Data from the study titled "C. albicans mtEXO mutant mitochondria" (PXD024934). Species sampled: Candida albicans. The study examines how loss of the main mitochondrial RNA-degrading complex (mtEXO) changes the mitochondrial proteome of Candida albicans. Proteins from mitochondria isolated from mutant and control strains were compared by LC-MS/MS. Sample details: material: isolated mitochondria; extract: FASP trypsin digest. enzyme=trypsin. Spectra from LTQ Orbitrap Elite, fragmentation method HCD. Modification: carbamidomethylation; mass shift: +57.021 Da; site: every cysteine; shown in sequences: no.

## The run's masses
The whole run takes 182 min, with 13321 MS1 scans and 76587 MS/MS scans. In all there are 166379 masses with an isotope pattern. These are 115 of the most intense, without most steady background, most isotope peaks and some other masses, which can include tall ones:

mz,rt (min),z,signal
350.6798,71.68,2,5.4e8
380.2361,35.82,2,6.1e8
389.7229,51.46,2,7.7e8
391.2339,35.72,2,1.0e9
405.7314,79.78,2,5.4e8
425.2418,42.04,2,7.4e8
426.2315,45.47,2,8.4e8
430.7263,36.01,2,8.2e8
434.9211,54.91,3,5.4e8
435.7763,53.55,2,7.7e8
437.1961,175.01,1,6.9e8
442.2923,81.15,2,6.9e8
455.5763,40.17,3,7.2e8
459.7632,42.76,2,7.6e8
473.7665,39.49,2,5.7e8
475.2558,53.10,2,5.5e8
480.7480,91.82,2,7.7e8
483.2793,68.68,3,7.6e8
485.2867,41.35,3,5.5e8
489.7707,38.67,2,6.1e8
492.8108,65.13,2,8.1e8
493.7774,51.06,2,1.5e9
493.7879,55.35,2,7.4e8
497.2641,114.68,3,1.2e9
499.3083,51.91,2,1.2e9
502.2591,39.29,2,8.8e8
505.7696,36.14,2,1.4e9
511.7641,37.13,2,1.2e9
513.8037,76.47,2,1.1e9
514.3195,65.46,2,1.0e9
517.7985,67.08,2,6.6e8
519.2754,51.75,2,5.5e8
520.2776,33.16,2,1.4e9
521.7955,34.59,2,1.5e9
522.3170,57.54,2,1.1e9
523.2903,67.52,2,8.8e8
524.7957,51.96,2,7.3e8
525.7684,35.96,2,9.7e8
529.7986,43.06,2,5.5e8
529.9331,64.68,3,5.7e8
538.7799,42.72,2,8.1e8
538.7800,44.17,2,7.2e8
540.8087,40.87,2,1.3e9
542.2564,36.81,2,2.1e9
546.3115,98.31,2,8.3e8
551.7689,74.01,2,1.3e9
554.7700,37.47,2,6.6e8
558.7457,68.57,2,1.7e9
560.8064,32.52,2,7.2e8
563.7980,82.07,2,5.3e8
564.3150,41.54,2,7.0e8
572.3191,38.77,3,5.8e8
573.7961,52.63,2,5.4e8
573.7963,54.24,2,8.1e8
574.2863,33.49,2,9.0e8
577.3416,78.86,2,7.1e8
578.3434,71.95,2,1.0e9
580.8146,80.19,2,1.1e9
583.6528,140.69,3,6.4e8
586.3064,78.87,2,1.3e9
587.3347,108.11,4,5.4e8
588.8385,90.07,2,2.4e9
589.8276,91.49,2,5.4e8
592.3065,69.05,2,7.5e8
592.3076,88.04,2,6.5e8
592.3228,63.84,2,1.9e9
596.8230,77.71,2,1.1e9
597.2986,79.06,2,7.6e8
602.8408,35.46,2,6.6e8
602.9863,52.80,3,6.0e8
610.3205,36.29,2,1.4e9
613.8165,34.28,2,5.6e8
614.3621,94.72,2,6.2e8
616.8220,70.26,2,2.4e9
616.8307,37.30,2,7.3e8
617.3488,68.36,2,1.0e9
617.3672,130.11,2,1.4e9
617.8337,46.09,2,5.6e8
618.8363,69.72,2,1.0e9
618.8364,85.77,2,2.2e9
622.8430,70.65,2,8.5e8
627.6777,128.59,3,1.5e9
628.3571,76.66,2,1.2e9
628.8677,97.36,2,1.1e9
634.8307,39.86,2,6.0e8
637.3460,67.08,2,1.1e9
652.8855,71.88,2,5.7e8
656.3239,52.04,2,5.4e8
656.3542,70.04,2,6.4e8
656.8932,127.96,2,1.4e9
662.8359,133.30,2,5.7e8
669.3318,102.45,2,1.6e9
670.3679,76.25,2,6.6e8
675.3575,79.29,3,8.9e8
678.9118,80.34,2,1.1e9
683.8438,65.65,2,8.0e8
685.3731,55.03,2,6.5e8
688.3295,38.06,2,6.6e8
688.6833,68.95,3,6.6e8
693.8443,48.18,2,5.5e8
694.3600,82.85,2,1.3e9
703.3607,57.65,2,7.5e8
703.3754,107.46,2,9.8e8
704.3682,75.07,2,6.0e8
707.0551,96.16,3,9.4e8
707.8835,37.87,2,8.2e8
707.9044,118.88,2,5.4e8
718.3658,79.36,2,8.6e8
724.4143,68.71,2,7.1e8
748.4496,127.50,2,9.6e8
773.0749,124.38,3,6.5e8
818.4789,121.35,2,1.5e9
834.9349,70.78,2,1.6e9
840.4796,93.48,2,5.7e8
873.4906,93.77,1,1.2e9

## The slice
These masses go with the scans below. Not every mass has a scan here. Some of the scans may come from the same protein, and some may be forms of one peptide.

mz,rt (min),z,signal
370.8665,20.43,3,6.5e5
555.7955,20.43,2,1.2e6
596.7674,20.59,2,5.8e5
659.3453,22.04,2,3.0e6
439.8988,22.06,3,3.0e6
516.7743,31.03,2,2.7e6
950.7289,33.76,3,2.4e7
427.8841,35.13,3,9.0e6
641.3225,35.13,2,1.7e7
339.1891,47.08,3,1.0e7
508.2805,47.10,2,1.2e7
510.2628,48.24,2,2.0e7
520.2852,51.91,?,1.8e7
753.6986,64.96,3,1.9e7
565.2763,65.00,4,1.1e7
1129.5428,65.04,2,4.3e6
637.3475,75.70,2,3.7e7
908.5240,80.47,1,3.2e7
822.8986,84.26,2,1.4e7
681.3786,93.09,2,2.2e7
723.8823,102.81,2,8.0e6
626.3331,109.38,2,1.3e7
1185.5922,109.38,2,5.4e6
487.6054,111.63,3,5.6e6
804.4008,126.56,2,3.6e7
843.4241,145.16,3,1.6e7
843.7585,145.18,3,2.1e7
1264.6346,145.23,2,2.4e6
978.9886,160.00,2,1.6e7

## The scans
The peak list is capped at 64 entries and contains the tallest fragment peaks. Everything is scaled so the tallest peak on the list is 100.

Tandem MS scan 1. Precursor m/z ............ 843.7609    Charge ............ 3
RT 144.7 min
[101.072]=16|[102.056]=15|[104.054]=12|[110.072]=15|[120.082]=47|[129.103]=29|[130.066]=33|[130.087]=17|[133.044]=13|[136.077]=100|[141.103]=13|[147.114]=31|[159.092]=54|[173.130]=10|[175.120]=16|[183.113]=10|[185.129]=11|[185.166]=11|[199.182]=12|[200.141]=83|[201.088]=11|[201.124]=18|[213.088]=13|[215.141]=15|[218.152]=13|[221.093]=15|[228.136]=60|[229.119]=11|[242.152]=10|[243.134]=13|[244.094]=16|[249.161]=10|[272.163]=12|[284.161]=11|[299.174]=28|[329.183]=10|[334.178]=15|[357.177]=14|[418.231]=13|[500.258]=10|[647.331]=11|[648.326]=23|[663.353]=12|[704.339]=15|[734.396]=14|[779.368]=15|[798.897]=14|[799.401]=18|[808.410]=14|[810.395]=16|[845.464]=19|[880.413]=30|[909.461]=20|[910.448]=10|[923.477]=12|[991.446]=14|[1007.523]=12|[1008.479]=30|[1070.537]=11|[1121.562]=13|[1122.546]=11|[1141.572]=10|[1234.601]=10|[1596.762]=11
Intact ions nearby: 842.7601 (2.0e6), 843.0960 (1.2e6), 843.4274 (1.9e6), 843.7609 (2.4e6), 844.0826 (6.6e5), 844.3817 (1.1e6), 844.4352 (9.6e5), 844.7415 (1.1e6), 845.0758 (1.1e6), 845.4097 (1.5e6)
Rank 1: YGLINEIEPGATEAFIYFHSTR as its M+1 isotope (90%)
Protein: Mitochondrial escape protein 2 (PRP13, Q5A061)
Fragment ions: 102.056 is imm E, 110.072 is imm H, 120.082 is imm F, 136.077 is imm Y, 175.120 is y1, 221.093 is b2, 334.178 is b3, 357.177 is internal-INE, 500.258 is y4, 647.331 is y5, 798.897 is y14(2+), 799.401 is y14(2+) isotope, 810.395 is y6, 923.477 is y7, 1070.537 is y8, 1141.572 is y9, 1596.762 is y14

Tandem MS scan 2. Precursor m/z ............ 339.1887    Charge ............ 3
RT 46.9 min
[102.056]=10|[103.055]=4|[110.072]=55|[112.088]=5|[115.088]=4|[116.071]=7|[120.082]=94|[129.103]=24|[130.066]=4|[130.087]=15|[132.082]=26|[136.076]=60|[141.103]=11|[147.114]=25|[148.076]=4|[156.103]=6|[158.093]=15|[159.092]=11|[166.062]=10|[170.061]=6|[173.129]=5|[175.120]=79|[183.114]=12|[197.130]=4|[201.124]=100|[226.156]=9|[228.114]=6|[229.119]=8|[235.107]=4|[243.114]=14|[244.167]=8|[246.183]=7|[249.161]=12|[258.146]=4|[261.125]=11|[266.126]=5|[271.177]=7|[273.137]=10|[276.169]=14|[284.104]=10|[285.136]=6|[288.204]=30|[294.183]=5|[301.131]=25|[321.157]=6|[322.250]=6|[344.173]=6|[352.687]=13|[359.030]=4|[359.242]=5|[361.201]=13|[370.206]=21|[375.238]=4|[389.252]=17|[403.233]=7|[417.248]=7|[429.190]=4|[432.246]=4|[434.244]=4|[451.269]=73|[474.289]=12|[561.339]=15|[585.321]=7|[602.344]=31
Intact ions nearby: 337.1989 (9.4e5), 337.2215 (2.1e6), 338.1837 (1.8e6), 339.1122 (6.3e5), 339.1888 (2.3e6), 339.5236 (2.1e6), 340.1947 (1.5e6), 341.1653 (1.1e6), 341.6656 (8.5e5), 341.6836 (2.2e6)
Rank 1: LYHQIWR (99%)
Protein: Mitochondrial escape protein 2 (PRP13, Q5A061)
Fragment ions: 110.072 is imm H, 112.088 is imm R-17, 136.076 is imm Y, 158.093 is y1-17, 159.092 is imm W, 175.120 is y1, 249.161 is a2, 344.173 is y2-17, 361.201 is y2, 370.206 is y5(2+), 429.190 is internal-YHQ, 474.289 is y3, 585.321 is y4-17, 602.344 is y4

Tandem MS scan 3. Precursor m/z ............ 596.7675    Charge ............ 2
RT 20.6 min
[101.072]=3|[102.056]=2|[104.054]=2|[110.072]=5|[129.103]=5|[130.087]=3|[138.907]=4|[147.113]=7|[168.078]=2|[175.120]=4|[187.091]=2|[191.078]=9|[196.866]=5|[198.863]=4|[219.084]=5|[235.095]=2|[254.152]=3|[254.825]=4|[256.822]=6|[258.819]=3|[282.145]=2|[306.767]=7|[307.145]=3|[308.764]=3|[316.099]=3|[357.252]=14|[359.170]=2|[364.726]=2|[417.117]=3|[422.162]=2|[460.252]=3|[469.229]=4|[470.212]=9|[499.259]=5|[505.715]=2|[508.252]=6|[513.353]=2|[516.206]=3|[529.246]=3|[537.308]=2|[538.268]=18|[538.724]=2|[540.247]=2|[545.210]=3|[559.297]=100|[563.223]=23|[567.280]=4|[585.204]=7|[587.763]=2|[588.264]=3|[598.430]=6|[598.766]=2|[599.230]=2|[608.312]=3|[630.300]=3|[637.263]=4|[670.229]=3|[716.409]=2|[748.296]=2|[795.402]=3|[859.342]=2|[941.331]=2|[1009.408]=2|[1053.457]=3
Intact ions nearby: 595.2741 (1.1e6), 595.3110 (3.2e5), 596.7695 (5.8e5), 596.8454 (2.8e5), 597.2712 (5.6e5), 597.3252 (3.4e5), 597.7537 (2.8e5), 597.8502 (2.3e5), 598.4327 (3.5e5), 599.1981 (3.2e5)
Rank 1: QGLEQSDQCK (55%)
Protein: Lysophospholipase (PLB3, A0A1D8PU17), if the peptide is right
Fragment ions: 101.072 is a1, 102.056 is imm E, 129.103 is y1-18, 130.087 is y1-17, 147.113 is y1, 168.078 is b2-18, 282.145 is b3-17, 307.145 is y2, 538.268 is b5-18, 587.763 is precursor-18(2+), 588.264 is precursor-17(2+), 637.263 is y5, 748.296 is y6-17

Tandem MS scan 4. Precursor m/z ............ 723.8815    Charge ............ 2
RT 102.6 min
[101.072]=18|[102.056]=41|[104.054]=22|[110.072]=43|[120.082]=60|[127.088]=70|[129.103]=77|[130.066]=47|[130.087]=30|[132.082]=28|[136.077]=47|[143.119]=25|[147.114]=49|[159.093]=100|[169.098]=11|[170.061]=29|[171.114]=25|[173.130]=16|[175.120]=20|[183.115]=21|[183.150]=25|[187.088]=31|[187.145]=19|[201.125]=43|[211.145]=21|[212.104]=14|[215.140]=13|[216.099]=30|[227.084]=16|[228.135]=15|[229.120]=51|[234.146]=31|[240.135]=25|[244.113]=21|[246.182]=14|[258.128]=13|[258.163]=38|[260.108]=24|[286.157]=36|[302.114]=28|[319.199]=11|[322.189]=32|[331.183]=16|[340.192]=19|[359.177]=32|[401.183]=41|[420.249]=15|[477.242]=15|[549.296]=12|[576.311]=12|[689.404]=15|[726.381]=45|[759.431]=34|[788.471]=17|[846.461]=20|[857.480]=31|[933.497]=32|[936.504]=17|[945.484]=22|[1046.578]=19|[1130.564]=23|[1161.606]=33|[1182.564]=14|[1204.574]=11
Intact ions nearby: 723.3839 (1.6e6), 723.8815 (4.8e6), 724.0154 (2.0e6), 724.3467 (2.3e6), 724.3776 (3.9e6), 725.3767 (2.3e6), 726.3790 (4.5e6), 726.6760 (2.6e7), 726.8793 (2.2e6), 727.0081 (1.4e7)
Rank 1: VWDLSSPLETTAK (99%)
Protein: Mitochondrial escape protein 2 (PRP13, Q5A061)
Fragment ions: 102.056 is imm E, 129.103 is y1-18, 130.087 is y1-17, 147.114 is y1, 159.093 is imm W, 201.125 is y2-17, 258.163 is a2, 286.157 is b2, 319.199 is y3, 401.183 is b3, 420.249 is y4, 549.296 is y5, 759.431 is y7, 846.461 is y8, 933.497 is y9, 1046.578 is y10, 1161.606 is y11

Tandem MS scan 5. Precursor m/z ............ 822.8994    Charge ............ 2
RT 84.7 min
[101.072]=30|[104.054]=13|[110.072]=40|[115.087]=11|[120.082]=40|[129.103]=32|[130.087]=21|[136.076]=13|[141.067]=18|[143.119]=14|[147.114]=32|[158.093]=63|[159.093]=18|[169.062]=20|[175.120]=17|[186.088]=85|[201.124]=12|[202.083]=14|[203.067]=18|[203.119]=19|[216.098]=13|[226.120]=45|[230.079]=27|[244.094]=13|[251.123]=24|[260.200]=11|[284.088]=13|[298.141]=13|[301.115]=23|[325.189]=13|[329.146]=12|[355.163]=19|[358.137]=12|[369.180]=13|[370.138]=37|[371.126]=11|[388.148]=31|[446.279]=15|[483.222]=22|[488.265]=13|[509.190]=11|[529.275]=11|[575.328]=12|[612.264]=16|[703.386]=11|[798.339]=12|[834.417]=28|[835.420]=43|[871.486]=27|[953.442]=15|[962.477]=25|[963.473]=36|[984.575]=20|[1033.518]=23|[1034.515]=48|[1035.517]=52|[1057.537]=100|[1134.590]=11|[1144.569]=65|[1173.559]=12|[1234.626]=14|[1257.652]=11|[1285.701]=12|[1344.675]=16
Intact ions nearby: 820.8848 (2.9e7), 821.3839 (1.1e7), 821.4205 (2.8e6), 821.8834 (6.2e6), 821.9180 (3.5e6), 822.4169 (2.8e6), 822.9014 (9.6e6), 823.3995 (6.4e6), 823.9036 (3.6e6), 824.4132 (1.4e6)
Rank 1: NADSLSPQEQEWLK (99%)
Protein: Lysophospholipase (PLB3, A0A1D8PU17)
Fragment ions: 101.072 is imm Q, 129.103 is y1-18, 130.087 is y1-17, 147.114 is y1, 158.093 is a2, 159.093 is imm W, 169.062 is b2-17, 186.088 is b2, 201.124 is internal-SL, 203.067 is internal-DS, 226.120 is internal-PQ, 260.200 is y2, 284.088 is b3-17, 301.115 is b3, 355.163 is internal-PQE, 370.138 is b4-18, 371.126 is b4-17, 388.148 is b4, 446.279 is y3, 483.222 is b5-18, 529.275 is y8(2+), 612.264 is internal-PQEQE, 703.386 is y5, 1057.537 is y8, 1144.569 is y9, 1257.652 is y10, 1344.675 is y11

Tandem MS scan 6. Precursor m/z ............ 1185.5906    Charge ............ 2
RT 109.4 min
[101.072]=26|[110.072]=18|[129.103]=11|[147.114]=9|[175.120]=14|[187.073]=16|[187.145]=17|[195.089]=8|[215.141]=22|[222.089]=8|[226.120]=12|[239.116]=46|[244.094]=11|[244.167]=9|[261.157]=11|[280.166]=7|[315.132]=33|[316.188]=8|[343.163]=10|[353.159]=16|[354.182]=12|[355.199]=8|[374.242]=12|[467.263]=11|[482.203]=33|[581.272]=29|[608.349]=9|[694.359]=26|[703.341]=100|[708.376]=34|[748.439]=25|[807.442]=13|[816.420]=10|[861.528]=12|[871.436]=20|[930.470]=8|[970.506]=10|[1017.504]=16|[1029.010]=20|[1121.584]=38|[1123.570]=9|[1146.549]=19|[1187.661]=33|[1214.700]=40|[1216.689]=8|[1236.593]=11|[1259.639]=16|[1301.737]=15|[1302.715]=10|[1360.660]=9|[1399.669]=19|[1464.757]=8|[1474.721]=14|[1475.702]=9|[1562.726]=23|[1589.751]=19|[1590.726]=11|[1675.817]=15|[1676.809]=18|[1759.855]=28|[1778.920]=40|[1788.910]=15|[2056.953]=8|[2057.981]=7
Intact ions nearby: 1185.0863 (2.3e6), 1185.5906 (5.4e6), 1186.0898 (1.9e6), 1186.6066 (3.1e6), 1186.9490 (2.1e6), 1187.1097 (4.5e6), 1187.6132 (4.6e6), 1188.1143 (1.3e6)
Rank 1: THNEVLLYYDHIYPFTTSR as its M+1 isotope (99%)
Protein: Mitochondrial escape protein 2 (PRP13, Q5A061)
Fragment ions: 110.072 is imm H, 175.120 is y1, 239.116 is b2, 343.163 is internal-NEV, 353.159 is b3, 482.203 is b4, 581.272 is b5, 694.359 is b6, 708.376 is y6, 807.442 is b7, 871.436 is y7, 970.506 is b8, 1121.584 is y9, 1399.669 is y11, 1562.726 is y12, 1675.817 is y13, 1676.809 is y13 isotope, 1788.910 is y14

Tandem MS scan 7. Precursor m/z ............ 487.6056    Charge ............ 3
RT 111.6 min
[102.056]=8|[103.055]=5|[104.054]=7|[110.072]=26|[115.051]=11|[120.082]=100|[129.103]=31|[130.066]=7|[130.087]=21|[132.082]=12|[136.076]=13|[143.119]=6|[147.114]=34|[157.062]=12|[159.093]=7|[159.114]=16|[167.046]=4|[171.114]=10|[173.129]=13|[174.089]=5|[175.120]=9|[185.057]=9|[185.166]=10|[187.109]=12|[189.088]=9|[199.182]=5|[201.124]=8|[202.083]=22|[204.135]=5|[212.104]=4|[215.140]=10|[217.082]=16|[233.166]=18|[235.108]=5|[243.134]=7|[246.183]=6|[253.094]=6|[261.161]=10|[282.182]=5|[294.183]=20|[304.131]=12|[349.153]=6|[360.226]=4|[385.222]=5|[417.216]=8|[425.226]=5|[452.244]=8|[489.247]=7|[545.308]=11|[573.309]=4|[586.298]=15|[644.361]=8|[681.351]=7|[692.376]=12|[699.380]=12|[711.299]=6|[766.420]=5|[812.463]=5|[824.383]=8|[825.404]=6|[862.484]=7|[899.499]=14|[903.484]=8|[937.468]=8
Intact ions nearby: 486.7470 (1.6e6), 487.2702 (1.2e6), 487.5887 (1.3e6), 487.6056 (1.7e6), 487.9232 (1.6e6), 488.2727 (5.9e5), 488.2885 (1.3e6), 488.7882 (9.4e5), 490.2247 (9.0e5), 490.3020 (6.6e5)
Rank 1: SNFLVSLISNHTK as its M+1 isotope (99%)
Protein: Mitochondrial escape protein 2 (PRP13, Q5A061)
Fragment ions: 110.072 is imm H, 120.082 is imm F, 129.103 is y1-18, 130.087 is y1-17, 147.114 is y1, 174.089 is a2, 185.057 is b2-17, 202.083 is b2, 349.153 is b3, 385.222 is y3, 586.298 is y5, 699.380 is y6, 812.463 is y7, 899.499 is y8

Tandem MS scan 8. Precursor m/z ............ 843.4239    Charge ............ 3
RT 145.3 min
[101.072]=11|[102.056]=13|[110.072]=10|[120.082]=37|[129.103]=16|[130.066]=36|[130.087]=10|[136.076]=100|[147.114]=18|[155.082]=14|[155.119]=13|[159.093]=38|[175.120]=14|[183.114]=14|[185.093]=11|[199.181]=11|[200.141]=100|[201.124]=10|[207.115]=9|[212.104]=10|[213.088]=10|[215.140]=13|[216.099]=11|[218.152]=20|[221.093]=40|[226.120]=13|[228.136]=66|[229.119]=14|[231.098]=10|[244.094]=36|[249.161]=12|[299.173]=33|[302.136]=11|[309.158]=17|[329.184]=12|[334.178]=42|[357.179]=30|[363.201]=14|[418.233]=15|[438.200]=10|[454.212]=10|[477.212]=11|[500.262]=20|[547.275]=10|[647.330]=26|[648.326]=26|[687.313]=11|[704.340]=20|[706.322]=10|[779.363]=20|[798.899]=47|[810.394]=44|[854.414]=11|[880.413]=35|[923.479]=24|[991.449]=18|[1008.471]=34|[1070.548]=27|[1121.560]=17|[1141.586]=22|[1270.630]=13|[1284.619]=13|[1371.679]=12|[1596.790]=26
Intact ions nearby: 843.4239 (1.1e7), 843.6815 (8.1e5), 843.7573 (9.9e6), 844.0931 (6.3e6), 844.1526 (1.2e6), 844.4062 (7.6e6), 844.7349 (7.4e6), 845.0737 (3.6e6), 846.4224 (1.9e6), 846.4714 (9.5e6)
Rank 1: YGLINEIEPGATEAFIYFHSTR (99%)
Protein: Mitochondrial escape protein 2 (PRP13, Q5A061)
Fragment ions: 102.056 is imm E, 110.072 is imm H, 120.082 is imm F, 136.076 is imm Y, 175.120 is y1, 221.093 is b2, 226.120 is internal-PGA, 302.136 is internal-ATE, 334.178 is b3, 357.179 is internal-INE, 363.201 is y3, 500.262 is y4, 647.330 is y5, 798.899 is y14(2+), 810.394 is y6, 854.414 is y15-18(2+), 923.479 is y7, 1070.548 is y8, 1141.586 is y9, 1270.630 is y10, 1371.679 is y11, 1596.790 is y14
Likely co-fragmented peptide: NIAAGNYPSWTAYIQTMTEAEAK (3+, m/z 844.07): 147.114 is y1, 218.152 is y2, 228.136 is b2, 299.173 is b3, 418.233 is y4, 547.275 is y5, 648.326 is y6, 704.340 is b7, 779.363 is y7, 880.413 is y8, 1008.471 is y9, 1121.560 is y10, 1284.619 is y11

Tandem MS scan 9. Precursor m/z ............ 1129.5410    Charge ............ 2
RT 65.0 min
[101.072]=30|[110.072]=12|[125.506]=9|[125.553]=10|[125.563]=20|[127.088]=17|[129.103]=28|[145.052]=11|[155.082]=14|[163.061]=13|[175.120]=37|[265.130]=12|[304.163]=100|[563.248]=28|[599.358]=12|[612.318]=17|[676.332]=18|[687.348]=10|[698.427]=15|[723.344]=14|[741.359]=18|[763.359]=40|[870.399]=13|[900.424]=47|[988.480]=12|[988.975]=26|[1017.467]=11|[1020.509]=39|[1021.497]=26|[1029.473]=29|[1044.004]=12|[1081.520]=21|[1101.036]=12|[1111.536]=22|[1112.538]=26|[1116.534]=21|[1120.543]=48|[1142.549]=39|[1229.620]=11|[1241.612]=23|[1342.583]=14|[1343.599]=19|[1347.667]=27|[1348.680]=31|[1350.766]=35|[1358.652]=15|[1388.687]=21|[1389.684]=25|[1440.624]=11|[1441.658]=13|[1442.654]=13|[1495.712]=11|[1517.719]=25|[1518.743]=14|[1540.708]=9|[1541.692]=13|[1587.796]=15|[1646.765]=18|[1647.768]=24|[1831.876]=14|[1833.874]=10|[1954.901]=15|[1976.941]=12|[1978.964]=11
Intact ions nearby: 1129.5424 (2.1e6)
Rank 1: GPQGSGKEEFVLEHSLGSDER (99%)
Protein: Mitochondrial escape protein 2 (PRP13, Q5A061)
Fragment ions: 101.072 is imm Q, 110.072 is imm H, 127.088 is a2, 155.082 is b2, 175.120 is y1, 265.130 is b3-18, 304.163 is y2, 563.248 is y5, 612.318 is b7, 676.332 is y6, 723.344 is b8-18, 741.359 is b8, 763.359 is y7, 870.399 is b9, 900.424 is y8, 988.480 is y18(2+), 988.975 is y18(2+) isotope, 1017.467 is b10, 1029.473 is y9, 1044.004 is y19-17(2+), 1101.036 is y20(2+), 1116.534 is b11, 1120.543 is precursor-18(2+), 1142.549 is y10, 1229.620 is b12, 1241.612 is y11, 1358.652 is b13, 1388.687 is y12, 1389.684 is y12 isotope, 1495.712 is b14, 1517.719 is y13, 1646.765 is y14, 1647.768 is y14 isotope, 1831.876 is y16, 1954.901 is b19

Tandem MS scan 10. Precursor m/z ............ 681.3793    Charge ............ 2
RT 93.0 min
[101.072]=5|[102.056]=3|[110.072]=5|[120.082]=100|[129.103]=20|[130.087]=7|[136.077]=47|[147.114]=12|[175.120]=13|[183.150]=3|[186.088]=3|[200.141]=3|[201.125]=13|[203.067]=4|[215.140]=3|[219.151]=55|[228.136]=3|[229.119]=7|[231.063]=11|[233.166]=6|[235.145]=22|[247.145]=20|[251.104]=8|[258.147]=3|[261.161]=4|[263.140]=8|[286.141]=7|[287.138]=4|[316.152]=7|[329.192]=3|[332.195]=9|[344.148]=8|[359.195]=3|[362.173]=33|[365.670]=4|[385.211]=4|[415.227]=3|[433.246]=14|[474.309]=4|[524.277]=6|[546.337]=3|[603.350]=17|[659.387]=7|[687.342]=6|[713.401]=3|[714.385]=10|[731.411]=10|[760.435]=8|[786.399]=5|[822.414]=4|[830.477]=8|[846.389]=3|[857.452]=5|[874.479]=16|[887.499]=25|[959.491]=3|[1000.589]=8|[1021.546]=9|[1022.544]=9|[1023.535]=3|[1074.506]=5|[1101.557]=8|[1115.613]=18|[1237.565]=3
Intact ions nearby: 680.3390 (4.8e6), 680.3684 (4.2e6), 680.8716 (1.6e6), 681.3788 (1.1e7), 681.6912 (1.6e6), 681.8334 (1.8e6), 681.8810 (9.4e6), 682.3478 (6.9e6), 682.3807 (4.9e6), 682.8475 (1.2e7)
Rank 1: FVDLGVQGLTGQK (99%)
Protein: Mitochondrial escape protein 2 (PRP13, Q5A061)
Fragment ions: 101.072 is imm Q, 120.082 is imm F, 129.103 is y1-18, 130.087 is y1-17, 147.114 is y1, 186.088 is internal-QG, 200.141 is internal-VQ-28, 201.125 is internal-DL-28, 215.140 is internal-LT, 219.151 is a2, 228.136 is internal-VQ, 229.119 is internal-DL, 247.145 is b2, 258.147 is y2-17, 286.141 is internal-DLG, 287.138 is internal-TGQ, 332.195 is y3, 362.173 is b3, 385.211 is internal-VDLG, 433.246 is y4, 603.350 is y6, 713.401 is y7-18, 714.385 is y7-17, 731.411 is y7, 830.477 is y8, 887.499 is y9, 1000.589 is y10, 1115.613 is y11

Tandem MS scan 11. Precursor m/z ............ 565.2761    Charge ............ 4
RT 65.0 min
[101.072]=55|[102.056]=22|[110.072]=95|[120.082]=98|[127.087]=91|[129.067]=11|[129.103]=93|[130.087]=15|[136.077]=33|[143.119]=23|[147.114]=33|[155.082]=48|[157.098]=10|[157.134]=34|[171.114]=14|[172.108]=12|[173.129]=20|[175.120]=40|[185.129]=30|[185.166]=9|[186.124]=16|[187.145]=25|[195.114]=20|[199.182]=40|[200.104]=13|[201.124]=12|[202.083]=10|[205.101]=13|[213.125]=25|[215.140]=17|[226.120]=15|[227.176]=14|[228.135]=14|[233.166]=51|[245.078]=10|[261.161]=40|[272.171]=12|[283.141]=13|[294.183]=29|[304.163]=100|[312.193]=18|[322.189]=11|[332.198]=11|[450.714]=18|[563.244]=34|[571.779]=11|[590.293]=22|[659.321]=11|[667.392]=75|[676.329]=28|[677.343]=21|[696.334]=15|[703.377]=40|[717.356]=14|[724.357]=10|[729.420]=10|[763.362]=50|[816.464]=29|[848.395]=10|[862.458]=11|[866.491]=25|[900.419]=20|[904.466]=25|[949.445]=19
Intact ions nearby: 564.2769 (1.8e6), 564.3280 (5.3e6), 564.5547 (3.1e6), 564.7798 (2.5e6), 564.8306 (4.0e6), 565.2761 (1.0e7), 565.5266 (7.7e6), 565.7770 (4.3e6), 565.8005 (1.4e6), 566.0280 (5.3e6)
Same neutral mass as scan 9, in a different charge state and at about the same time. The peaks in common include scan 9's b2, y1, y2, y5, y6, y7 and y8.
Rank 1: GPQGSGKEEFVLEHSLGSDER (90%)
Protein: Mitochondrial escape protein 2 (PRP13, Q5A061)
Fragment ions: 101.072 is imm Q, 102.056 is imm E, 110.072 is imm H, 120.082 is imm F, 127.087 is a2, 155.082 is b2, 175.120 is y1, 202.083 is internal-GSG, 283.141 is b3, 304.163 is y2, 450.714 is y8(2+), 563.244 is y5, 571.779 is y10(2+), 659.321 is y18(3+), 676.329 is y6, 763.362 is y7, 900.419 is y8

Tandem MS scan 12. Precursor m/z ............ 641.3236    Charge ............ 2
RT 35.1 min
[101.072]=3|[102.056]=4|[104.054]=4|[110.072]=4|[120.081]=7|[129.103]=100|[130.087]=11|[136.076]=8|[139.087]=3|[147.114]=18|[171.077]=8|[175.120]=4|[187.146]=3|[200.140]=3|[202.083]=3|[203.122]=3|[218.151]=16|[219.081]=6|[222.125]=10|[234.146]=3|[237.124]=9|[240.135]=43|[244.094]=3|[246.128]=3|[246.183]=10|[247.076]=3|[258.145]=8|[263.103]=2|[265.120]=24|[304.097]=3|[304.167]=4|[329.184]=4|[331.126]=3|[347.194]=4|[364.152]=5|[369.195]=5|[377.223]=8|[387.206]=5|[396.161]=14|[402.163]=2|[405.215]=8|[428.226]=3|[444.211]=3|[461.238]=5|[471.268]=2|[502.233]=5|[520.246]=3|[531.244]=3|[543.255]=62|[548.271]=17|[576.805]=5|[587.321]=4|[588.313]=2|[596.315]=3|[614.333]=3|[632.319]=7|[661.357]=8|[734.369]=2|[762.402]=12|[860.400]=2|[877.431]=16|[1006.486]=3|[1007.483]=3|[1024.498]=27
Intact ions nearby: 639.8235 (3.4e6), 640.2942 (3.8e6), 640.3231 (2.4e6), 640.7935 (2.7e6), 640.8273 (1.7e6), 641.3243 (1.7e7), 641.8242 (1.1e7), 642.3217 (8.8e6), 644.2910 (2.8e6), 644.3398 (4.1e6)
Rank 1: EKFDTISNEAK (99%)
Protein: Processing of GAS1 and ALP protein 2 (CAALFM_CR02700WA, Q5A214)
Fragment ions: 102.056 is a1, 120.081 is imm F, 129.103 is y1-18, 130.087 is y1-17, 147.114 is y1, 200.140 is y2-18, 202.083 is internal-SN, 218.151 is y2, 240.135 is b2-18, 244.094 is internal-NE, 258.145 is b2, 263.103 is internal-FD, 329.184 is y3-18, 331.126 is internal-SNE, 347.194 is y3, 364.152 is internal-FDT, 377.223 is a3, 387.206 is b3-18, 402.163 is internal-SNEA, 405.215 is b3, 444.211 is y4-17, 461.238 is y4, 502.233 is b4-18, 520.246 is b4, 531.244 is y5-17, 548.271 is y5, 576.805 is y10(2+), 632.319 is precursor-18(2+), 661.357 is y6, 734.369 is b6, 762.402 is y7, 860.400 is y8-17, 877.431 is y8, 1006.486 is y9-18, 1007.483 is y9-17, 1024.498 is y9

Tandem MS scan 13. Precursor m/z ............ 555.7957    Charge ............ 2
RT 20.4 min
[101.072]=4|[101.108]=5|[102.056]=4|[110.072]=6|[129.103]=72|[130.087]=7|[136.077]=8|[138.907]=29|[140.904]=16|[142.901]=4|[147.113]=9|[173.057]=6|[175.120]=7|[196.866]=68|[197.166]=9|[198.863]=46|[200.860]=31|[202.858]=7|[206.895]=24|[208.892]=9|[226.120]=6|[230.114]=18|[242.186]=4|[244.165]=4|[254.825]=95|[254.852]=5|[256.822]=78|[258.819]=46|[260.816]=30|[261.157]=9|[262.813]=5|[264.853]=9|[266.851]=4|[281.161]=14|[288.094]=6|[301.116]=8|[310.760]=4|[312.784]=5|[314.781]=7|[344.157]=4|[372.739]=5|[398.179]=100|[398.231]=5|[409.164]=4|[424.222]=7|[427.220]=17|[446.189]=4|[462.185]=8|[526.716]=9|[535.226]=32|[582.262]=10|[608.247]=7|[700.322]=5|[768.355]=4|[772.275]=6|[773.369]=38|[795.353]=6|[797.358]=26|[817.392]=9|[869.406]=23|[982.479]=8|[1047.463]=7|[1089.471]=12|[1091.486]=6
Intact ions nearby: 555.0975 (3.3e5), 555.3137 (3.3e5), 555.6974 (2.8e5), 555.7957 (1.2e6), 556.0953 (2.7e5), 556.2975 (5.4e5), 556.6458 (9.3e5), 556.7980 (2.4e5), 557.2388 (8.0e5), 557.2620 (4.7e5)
Rank 1: KITTNEYNK (90%)
Protein: Mitochondrial escape protein 2 (PRP13, Q5A061)
Fragment ions: 101.108 is a1, 102.056 is imm E, 129.103 is y1-18, 130.087 is y1-17, 136.077 is imm Y, 147.113 is y1, 242.186 is b2, 261.157 is y2, 424.222 is y3, 768.355 is y6, 869.406 is y7, 982.479 is y8

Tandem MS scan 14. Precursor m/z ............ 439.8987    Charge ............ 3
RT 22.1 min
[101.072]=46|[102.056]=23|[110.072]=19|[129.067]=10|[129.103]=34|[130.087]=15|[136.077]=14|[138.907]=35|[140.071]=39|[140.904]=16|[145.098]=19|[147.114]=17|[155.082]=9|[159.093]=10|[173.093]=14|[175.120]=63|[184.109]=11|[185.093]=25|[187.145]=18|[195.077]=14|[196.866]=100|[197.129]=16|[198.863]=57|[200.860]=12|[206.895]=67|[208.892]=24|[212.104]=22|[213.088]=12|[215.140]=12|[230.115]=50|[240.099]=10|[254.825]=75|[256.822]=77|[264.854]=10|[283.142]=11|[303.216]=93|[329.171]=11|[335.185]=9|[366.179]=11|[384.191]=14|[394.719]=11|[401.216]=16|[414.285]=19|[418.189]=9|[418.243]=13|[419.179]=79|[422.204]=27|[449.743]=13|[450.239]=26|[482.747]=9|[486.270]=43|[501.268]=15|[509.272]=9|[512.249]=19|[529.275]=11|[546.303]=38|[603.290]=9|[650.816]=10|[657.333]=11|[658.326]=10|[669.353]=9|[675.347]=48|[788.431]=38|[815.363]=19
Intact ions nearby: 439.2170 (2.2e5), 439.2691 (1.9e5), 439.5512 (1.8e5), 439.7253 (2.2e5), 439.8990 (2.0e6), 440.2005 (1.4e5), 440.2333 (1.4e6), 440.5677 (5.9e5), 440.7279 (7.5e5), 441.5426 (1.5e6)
Rank 1: QTATQLEQDKR (99%)
Protein: Processing of GAS1 and ALP protein 2 (CAALFM_CR02700WA, Q5A214)
Fragment ions: 101.072 is a1, 102.056 is imm E, 175.120 is y1, 212.104 is b2-18, 213.088 is b2-17, 230.115 is b2, 283.142 is b3-18, 303.216 is y2, 329.171 is y5-18(2+), 384.191 is b4-18, 394.719 is y6(2+), 401.216 is y3-17, 418.243 is y3, 449.743 is y7-18(2+), 450.239 is y7-17(2+), 509.272 is y8(2+), 512.249 is b5-18, 529.275 is y4-17, 546.303 is y4, 657.333 is y5-18, 675.347 is y5, 788.431 is y6

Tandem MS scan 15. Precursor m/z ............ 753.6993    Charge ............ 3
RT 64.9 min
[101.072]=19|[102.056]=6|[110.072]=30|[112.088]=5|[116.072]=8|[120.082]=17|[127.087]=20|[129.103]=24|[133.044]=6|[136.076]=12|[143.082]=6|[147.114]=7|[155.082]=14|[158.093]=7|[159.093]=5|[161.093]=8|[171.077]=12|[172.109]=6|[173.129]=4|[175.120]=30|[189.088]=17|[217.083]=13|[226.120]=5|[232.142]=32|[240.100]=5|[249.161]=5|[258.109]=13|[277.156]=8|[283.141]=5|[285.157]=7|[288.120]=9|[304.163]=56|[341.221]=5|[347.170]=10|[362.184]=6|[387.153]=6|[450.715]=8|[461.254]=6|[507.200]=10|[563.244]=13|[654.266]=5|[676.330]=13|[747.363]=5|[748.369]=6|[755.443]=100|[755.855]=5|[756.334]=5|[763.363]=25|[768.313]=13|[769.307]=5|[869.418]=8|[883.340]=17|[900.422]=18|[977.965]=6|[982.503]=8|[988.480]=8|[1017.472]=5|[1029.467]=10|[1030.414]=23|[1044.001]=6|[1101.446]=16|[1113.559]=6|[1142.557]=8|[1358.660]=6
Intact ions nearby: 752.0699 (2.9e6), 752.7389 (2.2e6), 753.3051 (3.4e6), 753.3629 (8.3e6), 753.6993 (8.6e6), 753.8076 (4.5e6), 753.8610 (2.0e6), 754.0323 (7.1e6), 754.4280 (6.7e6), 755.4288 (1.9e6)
Rank 1: GPQGSGKEEFVLEHSLGSDER as its M+1 isotope (99%)
Protein: Mitochondrial escape protein 2 (PRP13, Q5A061)
Fragment ions: 101.072 is imm Q, 102.056 is imm E, 110.072 is imm H, 112.088 is imm R-17, 120.082 is imm F, 127.087 is a2, 155.082 is b2, 158.093 is y1-17, 175.120 is y1, 283.141 is b3, 304.163 is y2, 450.715 is y8(2+), 563.244 is y5, 676.330 is y6, 747.363 is precursor-18(3+), 748.369 is b14(2+), 763.363 is y7, 900.422 is y8, 977.965 is b19(2+), 988.480 is y18(2+), 1017.472 is b10, 1029.467 is y9, 1044.001 is y19-17(2+), 1142.557 is y10, 1358.660 is b13

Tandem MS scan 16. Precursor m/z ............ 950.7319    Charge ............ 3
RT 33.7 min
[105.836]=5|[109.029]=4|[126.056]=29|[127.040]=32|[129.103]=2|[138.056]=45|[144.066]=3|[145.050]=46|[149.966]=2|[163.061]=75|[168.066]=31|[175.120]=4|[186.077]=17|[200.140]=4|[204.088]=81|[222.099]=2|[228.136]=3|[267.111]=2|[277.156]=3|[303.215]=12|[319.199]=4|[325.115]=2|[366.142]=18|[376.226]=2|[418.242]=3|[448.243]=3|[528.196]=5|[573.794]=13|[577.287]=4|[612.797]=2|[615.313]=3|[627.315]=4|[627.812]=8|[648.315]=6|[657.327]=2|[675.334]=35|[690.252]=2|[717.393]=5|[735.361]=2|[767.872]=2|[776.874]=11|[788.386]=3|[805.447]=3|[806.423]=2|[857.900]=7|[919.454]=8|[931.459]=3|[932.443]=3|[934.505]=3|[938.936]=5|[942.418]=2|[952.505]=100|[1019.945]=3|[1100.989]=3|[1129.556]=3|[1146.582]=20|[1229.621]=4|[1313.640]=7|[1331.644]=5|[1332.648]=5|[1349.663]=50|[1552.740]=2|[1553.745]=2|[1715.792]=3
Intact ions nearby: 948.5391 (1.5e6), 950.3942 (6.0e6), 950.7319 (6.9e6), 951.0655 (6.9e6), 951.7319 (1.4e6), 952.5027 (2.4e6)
Rank 1: NISDALDDKR plus an N-glycan near 1703 Da; its composition is open, taking the precursor as the M+1 isotope peak (90%)
Protein: Lysophospholipase (PLB3, A0A1D8PU17)
Fragment ions: 138.056 is HexNAc fragment oxonium, 144.066 is HexNAc fragment oxonium, 168.066 is HexNAc-2H2O oxonium, 175.120 is y1, 186.077 is HexNAc-H2O oxonium, 200.140 is a2, 204.088 is HexNAc oxonium, 228.136 is b2, 303.215 is y2, 366.142 is HexHexNAc oxonium, 418.242 is y3, 528.196 is Hex2HexNAc oxonium, 573.794 is Y0(2+), 675.334 is Y1(2+), 717.393 is y6, 776.874 is Y2(2+), 857.900 is Y3(2+), 919.454 is y8, 938.936 is Y4(2+), 1146.582 is Y0, 1349.663 is Y1, 1552.740 is Y2, 1553.745 is Y2 isotope

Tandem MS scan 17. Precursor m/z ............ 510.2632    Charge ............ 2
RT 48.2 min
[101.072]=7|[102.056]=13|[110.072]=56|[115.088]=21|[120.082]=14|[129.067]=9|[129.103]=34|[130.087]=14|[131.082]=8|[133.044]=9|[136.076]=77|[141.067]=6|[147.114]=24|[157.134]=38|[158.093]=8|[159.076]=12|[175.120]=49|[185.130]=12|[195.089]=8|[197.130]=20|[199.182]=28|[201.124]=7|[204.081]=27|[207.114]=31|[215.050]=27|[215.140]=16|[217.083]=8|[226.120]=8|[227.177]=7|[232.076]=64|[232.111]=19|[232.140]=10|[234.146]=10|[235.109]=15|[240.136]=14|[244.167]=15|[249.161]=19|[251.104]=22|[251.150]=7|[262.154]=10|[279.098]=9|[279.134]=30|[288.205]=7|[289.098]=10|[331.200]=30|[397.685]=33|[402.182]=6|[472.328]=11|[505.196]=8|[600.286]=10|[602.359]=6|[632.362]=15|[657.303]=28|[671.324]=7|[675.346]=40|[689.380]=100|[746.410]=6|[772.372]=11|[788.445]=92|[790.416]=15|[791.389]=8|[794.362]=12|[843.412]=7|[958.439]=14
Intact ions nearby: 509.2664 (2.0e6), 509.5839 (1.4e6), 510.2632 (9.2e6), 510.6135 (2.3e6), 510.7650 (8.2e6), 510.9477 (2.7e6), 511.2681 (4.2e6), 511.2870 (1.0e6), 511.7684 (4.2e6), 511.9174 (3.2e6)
Rank 1: ACVGCAIIR (99%)
Protein: Lysophospholipase (PLB3, A0A1D8PU17) (or a close relative)
Fragment ions: 133.044 is imm C(cam), 158.093 is y1-17, 175.120 is y1, 204.081 is a2, 232.076 is b2, 288.205 is y2, 289.098 is internal-GCA, 402.182 is internal-GCAI, 472.328 is y4, 632.362 is y5, 689.380 is y6, 788.445 is y7

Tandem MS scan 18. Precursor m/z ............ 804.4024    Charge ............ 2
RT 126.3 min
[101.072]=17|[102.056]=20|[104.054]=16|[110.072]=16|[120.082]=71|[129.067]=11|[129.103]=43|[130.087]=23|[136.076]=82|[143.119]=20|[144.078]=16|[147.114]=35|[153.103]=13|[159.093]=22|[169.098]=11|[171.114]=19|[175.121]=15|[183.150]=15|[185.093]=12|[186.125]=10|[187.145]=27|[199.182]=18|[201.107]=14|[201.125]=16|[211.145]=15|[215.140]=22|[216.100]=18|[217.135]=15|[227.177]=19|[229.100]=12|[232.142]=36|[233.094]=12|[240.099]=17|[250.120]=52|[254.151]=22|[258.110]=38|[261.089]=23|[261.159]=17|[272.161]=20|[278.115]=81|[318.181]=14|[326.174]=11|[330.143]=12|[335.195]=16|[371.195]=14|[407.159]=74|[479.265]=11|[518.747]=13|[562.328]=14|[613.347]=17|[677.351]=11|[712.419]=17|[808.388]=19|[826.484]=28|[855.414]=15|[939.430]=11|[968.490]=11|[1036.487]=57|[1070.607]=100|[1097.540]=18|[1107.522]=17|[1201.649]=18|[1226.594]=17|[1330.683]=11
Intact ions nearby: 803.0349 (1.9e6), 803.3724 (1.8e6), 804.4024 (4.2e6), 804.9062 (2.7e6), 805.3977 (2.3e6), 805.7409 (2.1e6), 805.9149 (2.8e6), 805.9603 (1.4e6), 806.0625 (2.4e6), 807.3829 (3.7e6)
Rank 1: NYEMPFPIVVADGR (90%)
Protein: Lysophospholipase (PLB3, A0A1D8PU17)
Fragment ions: 102.056 is imm E, 104.054 is imm M, 120.082 is imm F, 136.076 is imm Y, 143.119 is internal-VA-28, 171.114 is internal-VA, 175.121 is y1, 183.150 is internal-PI-28, 201.107 is internal-MP-28, 211.145 is internal-PI, 229.100 is internal-MP, 232.142 is y2, 250.120 is a2, 261.089 is b2-17, 278.115 is b2, 330.143 is y3-17, 407.159 is b3, 826.484 is y8, 1070.607 is y10, 1201.649 is y11, 1330.683 is y12

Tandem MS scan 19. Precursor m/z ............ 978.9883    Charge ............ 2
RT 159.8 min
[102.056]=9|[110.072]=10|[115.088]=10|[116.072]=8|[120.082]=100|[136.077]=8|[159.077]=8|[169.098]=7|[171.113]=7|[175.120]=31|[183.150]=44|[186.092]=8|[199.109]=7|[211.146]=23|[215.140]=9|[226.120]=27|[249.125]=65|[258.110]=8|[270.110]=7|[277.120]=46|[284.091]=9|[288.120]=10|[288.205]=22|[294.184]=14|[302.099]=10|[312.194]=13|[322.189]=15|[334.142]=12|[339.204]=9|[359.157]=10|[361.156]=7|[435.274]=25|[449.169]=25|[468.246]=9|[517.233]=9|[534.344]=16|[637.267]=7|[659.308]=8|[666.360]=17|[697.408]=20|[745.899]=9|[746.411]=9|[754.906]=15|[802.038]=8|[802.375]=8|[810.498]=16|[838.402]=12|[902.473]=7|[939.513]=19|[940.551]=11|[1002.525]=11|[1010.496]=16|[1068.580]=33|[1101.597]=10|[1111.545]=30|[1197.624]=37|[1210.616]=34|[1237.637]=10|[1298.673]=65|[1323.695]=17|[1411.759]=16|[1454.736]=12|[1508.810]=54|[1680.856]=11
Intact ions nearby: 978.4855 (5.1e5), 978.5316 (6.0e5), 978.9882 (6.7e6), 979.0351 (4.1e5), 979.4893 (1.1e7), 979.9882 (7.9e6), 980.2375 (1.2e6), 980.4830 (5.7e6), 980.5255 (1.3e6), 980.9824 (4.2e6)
Rank 1: FEGDPLTEEELYVLFR (99%)
Protein: Mitochondrial escape protein 2 (PRP13, Q5A061)
Fragment ions: 102.056 is imm E, 120.082 is imm F, 136.077 is imm Y, 175.120 is y1, 183.150 is internal-PL-28, 211.146 is internal-PL, 215.140 is internal-LT, 249.125 is a2, 270.110 is internal-GDP, 277.120 is b2, 284.091 is internal-EGD-18, 294.184 is internal-PLT-18, 302.099 is internal-EGD, 312.194 is internal-PLT, 322.189 is y2, 334.142 is b3, 435.274 is y3, 449.169 is b4, 534.344 is y4, 659.308 is b6, 697.408 is y5, 745.899 is y12-18(2+), 754.906 is y12(2+), 810.498 is y6, 1068.580 is y8, 1197.624 is y9, 1298.673 is y10, 1411.759 is y11, 1508.810 is y12, 1680.856 is y14

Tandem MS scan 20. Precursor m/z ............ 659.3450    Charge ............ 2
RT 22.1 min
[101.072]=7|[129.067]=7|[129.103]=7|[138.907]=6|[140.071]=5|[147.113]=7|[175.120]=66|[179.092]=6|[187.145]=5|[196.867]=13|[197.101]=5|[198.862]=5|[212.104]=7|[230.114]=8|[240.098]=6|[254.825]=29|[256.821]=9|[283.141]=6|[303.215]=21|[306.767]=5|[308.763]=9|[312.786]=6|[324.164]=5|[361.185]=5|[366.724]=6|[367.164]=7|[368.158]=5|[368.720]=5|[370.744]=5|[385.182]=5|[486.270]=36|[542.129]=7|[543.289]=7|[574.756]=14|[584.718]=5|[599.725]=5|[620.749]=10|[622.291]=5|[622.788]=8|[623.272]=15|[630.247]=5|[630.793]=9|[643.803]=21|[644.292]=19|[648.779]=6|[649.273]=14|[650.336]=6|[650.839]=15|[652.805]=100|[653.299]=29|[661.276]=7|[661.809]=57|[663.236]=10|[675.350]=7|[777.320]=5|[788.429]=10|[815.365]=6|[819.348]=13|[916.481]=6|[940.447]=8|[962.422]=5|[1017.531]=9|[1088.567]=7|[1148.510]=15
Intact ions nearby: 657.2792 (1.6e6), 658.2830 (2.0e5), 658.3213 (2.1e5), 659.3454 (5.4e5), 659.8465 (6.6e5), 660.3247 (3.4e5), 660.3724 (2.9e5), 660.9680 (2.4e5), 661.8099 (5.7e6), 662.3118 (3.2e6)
Same neutral mass as scan 14, in a different charge state and at about the same time. Recurring here: that scan's b2, y1, y2, y5 and y6.
Rank 1: QTATQLEQDKR (99%)
Protein: Processing of GAS1 and ALP protein 2 (CAALFM_CR02700WA, Q5A214)
Fragment ions: 101.072 is a1, 175.120 is y1, 212.104 is b2-18, 230.114 is b2, 283.141 is b3-18, 303.215 is y2, 650.336 is precursor-18(2+), 650.839 is precursor-17(2+), 675.350 is y5, 788.429 is y6, 916.481 is y7, 1017.531 is y8, 1088.567 is y9

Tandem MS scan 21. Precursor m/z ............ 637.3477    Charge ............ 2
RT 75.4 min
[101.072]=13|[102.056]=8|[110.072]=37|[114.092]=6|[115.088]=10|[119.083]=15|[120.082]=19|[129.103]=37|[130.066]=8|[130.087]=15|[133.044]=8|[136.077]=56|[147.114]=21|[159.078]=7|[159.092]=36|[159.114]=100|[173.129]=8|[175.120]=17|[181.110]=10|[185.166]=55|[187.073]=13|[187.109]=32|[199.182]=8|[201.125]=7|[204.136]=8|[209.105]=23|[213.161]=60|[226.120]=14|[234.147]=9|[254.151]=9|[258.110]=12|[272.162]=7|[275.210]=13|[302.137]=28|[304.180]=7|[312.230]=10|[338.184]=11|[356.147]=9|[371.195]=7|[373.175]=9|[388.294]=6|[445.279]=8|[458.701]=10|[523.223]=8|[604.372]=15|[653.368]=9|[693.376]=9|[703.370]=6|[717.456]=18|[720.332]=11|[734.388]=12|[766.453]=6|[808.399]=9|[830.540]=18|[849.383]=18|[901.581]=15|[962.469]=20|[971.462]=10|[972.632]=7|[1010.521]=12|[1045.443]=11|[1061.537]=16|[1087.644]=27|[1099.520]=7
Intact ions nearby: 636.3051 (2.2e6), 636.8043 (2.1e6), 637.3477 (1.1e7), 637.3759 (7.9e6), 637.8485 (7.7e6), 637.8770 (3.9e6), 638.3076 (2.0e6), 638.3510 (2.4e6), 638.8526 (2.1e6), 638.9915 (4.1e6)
Rank 1: VLVLECDQLGK (99%)
Protein: Mitochondrial escape protein 2 (PRP13, Q5A061)
Fragment ions: 101.072 is imm Q, 102.056 is imm E, 129.103 is y1-18, 130.087 is y1-17, 133.044 is imm C(cam), 147.114 is y1, 185.166 is a2, 187.109 is y2-17, 204.136 is y2, 213.161 is b2, 312.230 is b3, 445.279 is y4, 720.332 is y6, 849.383 is y7, 962.469 is y8, 1061.537 is y9
Likely co-fragmented peptide: SVDAALLSEIKK (2+, m/z 637.38): 275.210 is y2, 302.137 is b3, 373.175 is b4, 388.294 is y3, 604.372 is y5, 717.456 is y6, 830.540 is y7, 901.581 is y8, 1087.644 is y10

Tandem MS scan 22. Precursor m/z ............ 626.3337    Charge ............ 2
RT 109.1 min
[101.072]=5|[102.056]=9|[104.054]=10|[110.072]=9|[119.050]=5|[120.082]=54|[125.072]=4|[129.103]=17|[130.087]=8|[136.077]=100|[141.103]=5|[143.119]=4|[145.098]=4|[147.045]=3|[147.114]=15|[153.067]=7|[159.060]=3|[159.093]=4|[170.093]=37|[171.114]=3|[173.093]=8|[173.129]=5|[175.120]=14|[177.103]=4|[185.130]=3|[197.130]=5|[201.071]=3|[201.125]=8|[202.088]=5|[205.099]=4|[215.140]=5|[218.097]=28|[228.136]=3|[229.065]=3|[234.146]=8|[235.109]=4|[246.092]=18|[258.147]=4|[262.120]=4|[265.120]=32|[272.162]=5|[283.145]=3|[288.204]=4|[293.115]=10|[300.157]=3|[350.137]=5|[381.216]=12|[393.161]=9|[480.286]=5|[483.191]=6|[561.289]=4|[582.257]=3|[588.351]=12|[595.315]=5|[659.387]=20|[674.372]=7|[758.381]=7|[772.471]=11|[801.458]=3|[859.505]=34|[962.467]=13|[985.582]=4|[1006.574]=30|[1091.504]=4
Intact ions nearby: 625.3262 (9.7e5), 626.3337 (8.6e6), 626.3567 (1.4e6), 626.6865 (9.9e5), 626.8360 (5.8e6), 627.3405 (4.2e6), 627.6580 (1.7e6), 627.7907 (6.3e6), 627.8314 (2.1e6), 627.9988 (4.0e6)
Rank 1: NMFSLATQAIR (99%)
Protein: Mitochondrial escape protein 2 (PRP13, Q5A061)
Fragment ions: 101.072 is imm Q, 104.054 is imm M, 120.082 is imm F, 175.120 is y1, 218.097 is a2, 229.065 is b2-17, 246.092 is b2, 272.162 is internal-SLA, 288.204 is y2, 393.161 is b3, 588.351 is y5, 659.387 is y6, 772.471 is y7, 859.505 is y8, 1006.574 is y9

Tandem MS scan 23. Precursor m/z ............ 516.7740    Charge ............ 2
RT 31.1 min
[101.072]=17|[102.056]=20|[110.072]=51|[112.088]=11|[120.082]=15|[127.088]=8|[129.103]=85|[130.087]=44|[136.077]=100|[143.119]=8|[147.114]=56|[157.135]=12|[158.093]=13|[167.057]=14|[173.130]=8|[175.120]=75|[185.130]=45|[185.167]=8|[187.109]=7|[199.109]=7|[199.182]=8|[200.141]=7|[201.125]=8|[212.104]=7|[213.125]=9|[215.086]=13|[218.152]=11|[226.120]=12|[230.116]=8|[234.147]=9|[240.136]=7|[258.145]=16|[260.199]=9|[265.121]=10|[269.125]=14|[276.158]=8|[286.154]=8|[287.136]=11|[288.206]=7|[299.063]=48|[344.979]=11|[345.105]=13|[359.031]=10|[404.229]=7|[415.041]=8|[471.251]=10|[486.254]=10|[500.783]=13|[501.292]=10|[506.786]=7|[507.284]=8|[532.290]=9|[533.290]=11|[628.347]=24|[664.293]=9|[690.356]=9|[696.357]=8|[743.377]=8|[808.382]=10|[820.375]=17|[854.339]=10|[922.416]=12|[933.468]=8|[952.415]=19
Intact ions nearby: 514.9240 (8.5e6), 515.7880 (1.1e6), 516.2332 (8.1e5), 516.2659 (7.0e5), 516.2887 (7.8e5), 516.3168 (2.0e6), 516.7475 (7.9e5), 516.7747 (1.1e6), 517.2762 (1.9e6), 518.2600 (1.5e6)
Rank 1: VDKEWVEK (70%)
Protein: Histone acetyltransferase type B catalytic subunit (HAT1, Q59VF4), if the peptide is right
Fragment ions: 102.056 is imm E, 129.103 is y1-18, 130.087 is y1-17, 147.114 is y1, 187.109 is a2, 258.145 is y2-18, 276.158 is y2, 690.356 is y5, 933.468 is y7

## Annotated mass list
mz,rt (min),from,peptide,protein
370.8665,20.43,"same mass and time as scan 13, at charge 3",KITTNEYNK,PRP13
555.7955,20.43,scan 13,KITTNEYNK,PRP13
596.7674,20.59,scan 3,QGLEQSDQCK (uncertain),"PLB3, if the peptide is right"
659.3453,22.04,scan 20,QTATQLEQDKR,Processing of GAS1 and ALP protein 2 (Q5A214)
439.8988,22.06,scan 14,QTATQLEQDKR,Processing of GAS1 and ALP protein 2 (Q5A214)
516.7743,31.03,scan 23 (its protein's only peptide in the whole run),VDKEWVEK (uncertain),"HAT1, if the peptide is right (rests on one peptide)"
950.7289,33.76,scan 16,"NISDALDDKR carrying about 1703 Da of N-glycan of unsettled composition, taking the precursor as the M+1 isotope peak",PLB3
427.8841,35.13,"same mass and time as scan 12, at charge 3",EKFDTISNEAK,Processing of GAS1 and ALP protein 2 (Q5A214)
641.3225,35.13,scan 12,EKFDTISNEAK,Processing of GAS1 and ALP protein 2 (Q5A214)
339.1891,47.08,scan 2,LYHQIWR,PRP13
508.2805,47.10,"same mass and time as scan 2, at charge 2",LYHQIWR,PRP13
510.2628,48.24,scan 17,ACVGCAIIR,PLB3 (or a close relative)
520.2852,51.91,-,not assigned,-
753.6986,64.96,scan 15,GPQGSGKEEFVLEHSLGSDER as its M+1 isotope,PRP13
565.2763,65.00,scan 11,GPQGSGKEEFVLEHSLGSDER,PRP13
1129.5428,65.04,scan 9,GPQGSGKEEFVLEHSLGSDER,PRP13
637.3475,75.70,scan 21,VLVLECDQLGK,PRP13
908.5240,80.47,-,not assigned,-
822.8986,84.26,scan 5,NADSLSPQEQEWLK,PLB3
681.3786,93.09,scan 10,FVDLGVQGLTGQK,PRP13
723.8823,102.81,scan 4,VWDLSSPLETTAK,PRP13
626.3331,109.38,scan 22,NMFSLATQAIR,PRP13
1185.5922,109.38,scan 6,THNEVLLYYDHIYPFTTSR as its M+1 isotope,PRP13
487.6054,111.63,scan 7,SNFLVSLISNHTK as its M+1 isotope,PRP13
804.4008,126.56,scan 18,NYEMPFPIVVADGR,PLB3
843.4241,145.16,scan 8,YGLINEIEPGATEAFIYFHSTR,PRP13
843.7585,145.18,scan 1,YGLINEIEPGATEAFIYFHSTR as its M+1 isotope,PRP13
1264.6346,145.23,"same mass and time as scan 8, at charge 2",YGLINEIEPGATEAFIYFHSTR,PRP13
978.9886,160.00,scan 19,FEGDPLTEEELYVLFR,PRP13

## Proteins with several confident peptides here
- Scans 1, 2, 4, 6, 7, 8, 9, 10, 11, 13, 15, 19, 21 and 22: 11 peptides of Mitochondrial escape protein 2 (PRP13, Q5A061). These scans cover residues 54-72, 99-111, 163-169, 198-213, 215-236, 267-279, 413-433, 438-448, 478-490 and 503-522 of its 867 residues.
- Scans 5, 16, 17 and 18: 4 peptides of Lysophospholipase (PLB3, A0A1D8PU17). These scans cover residues 44-57, 192-201, 245-258 and 546-554 of its 632 residues. 1 of the peptides could also come from a close relative. Scan 3 may belong here too.
- Scans 12, 14 and 20: 2 peptides of Processing of GAS1 and ALP protein 2 (CAALFM_CR02700WA, Q5A214). These scans cover residues 44-54 and 69-79 of its 127 residues.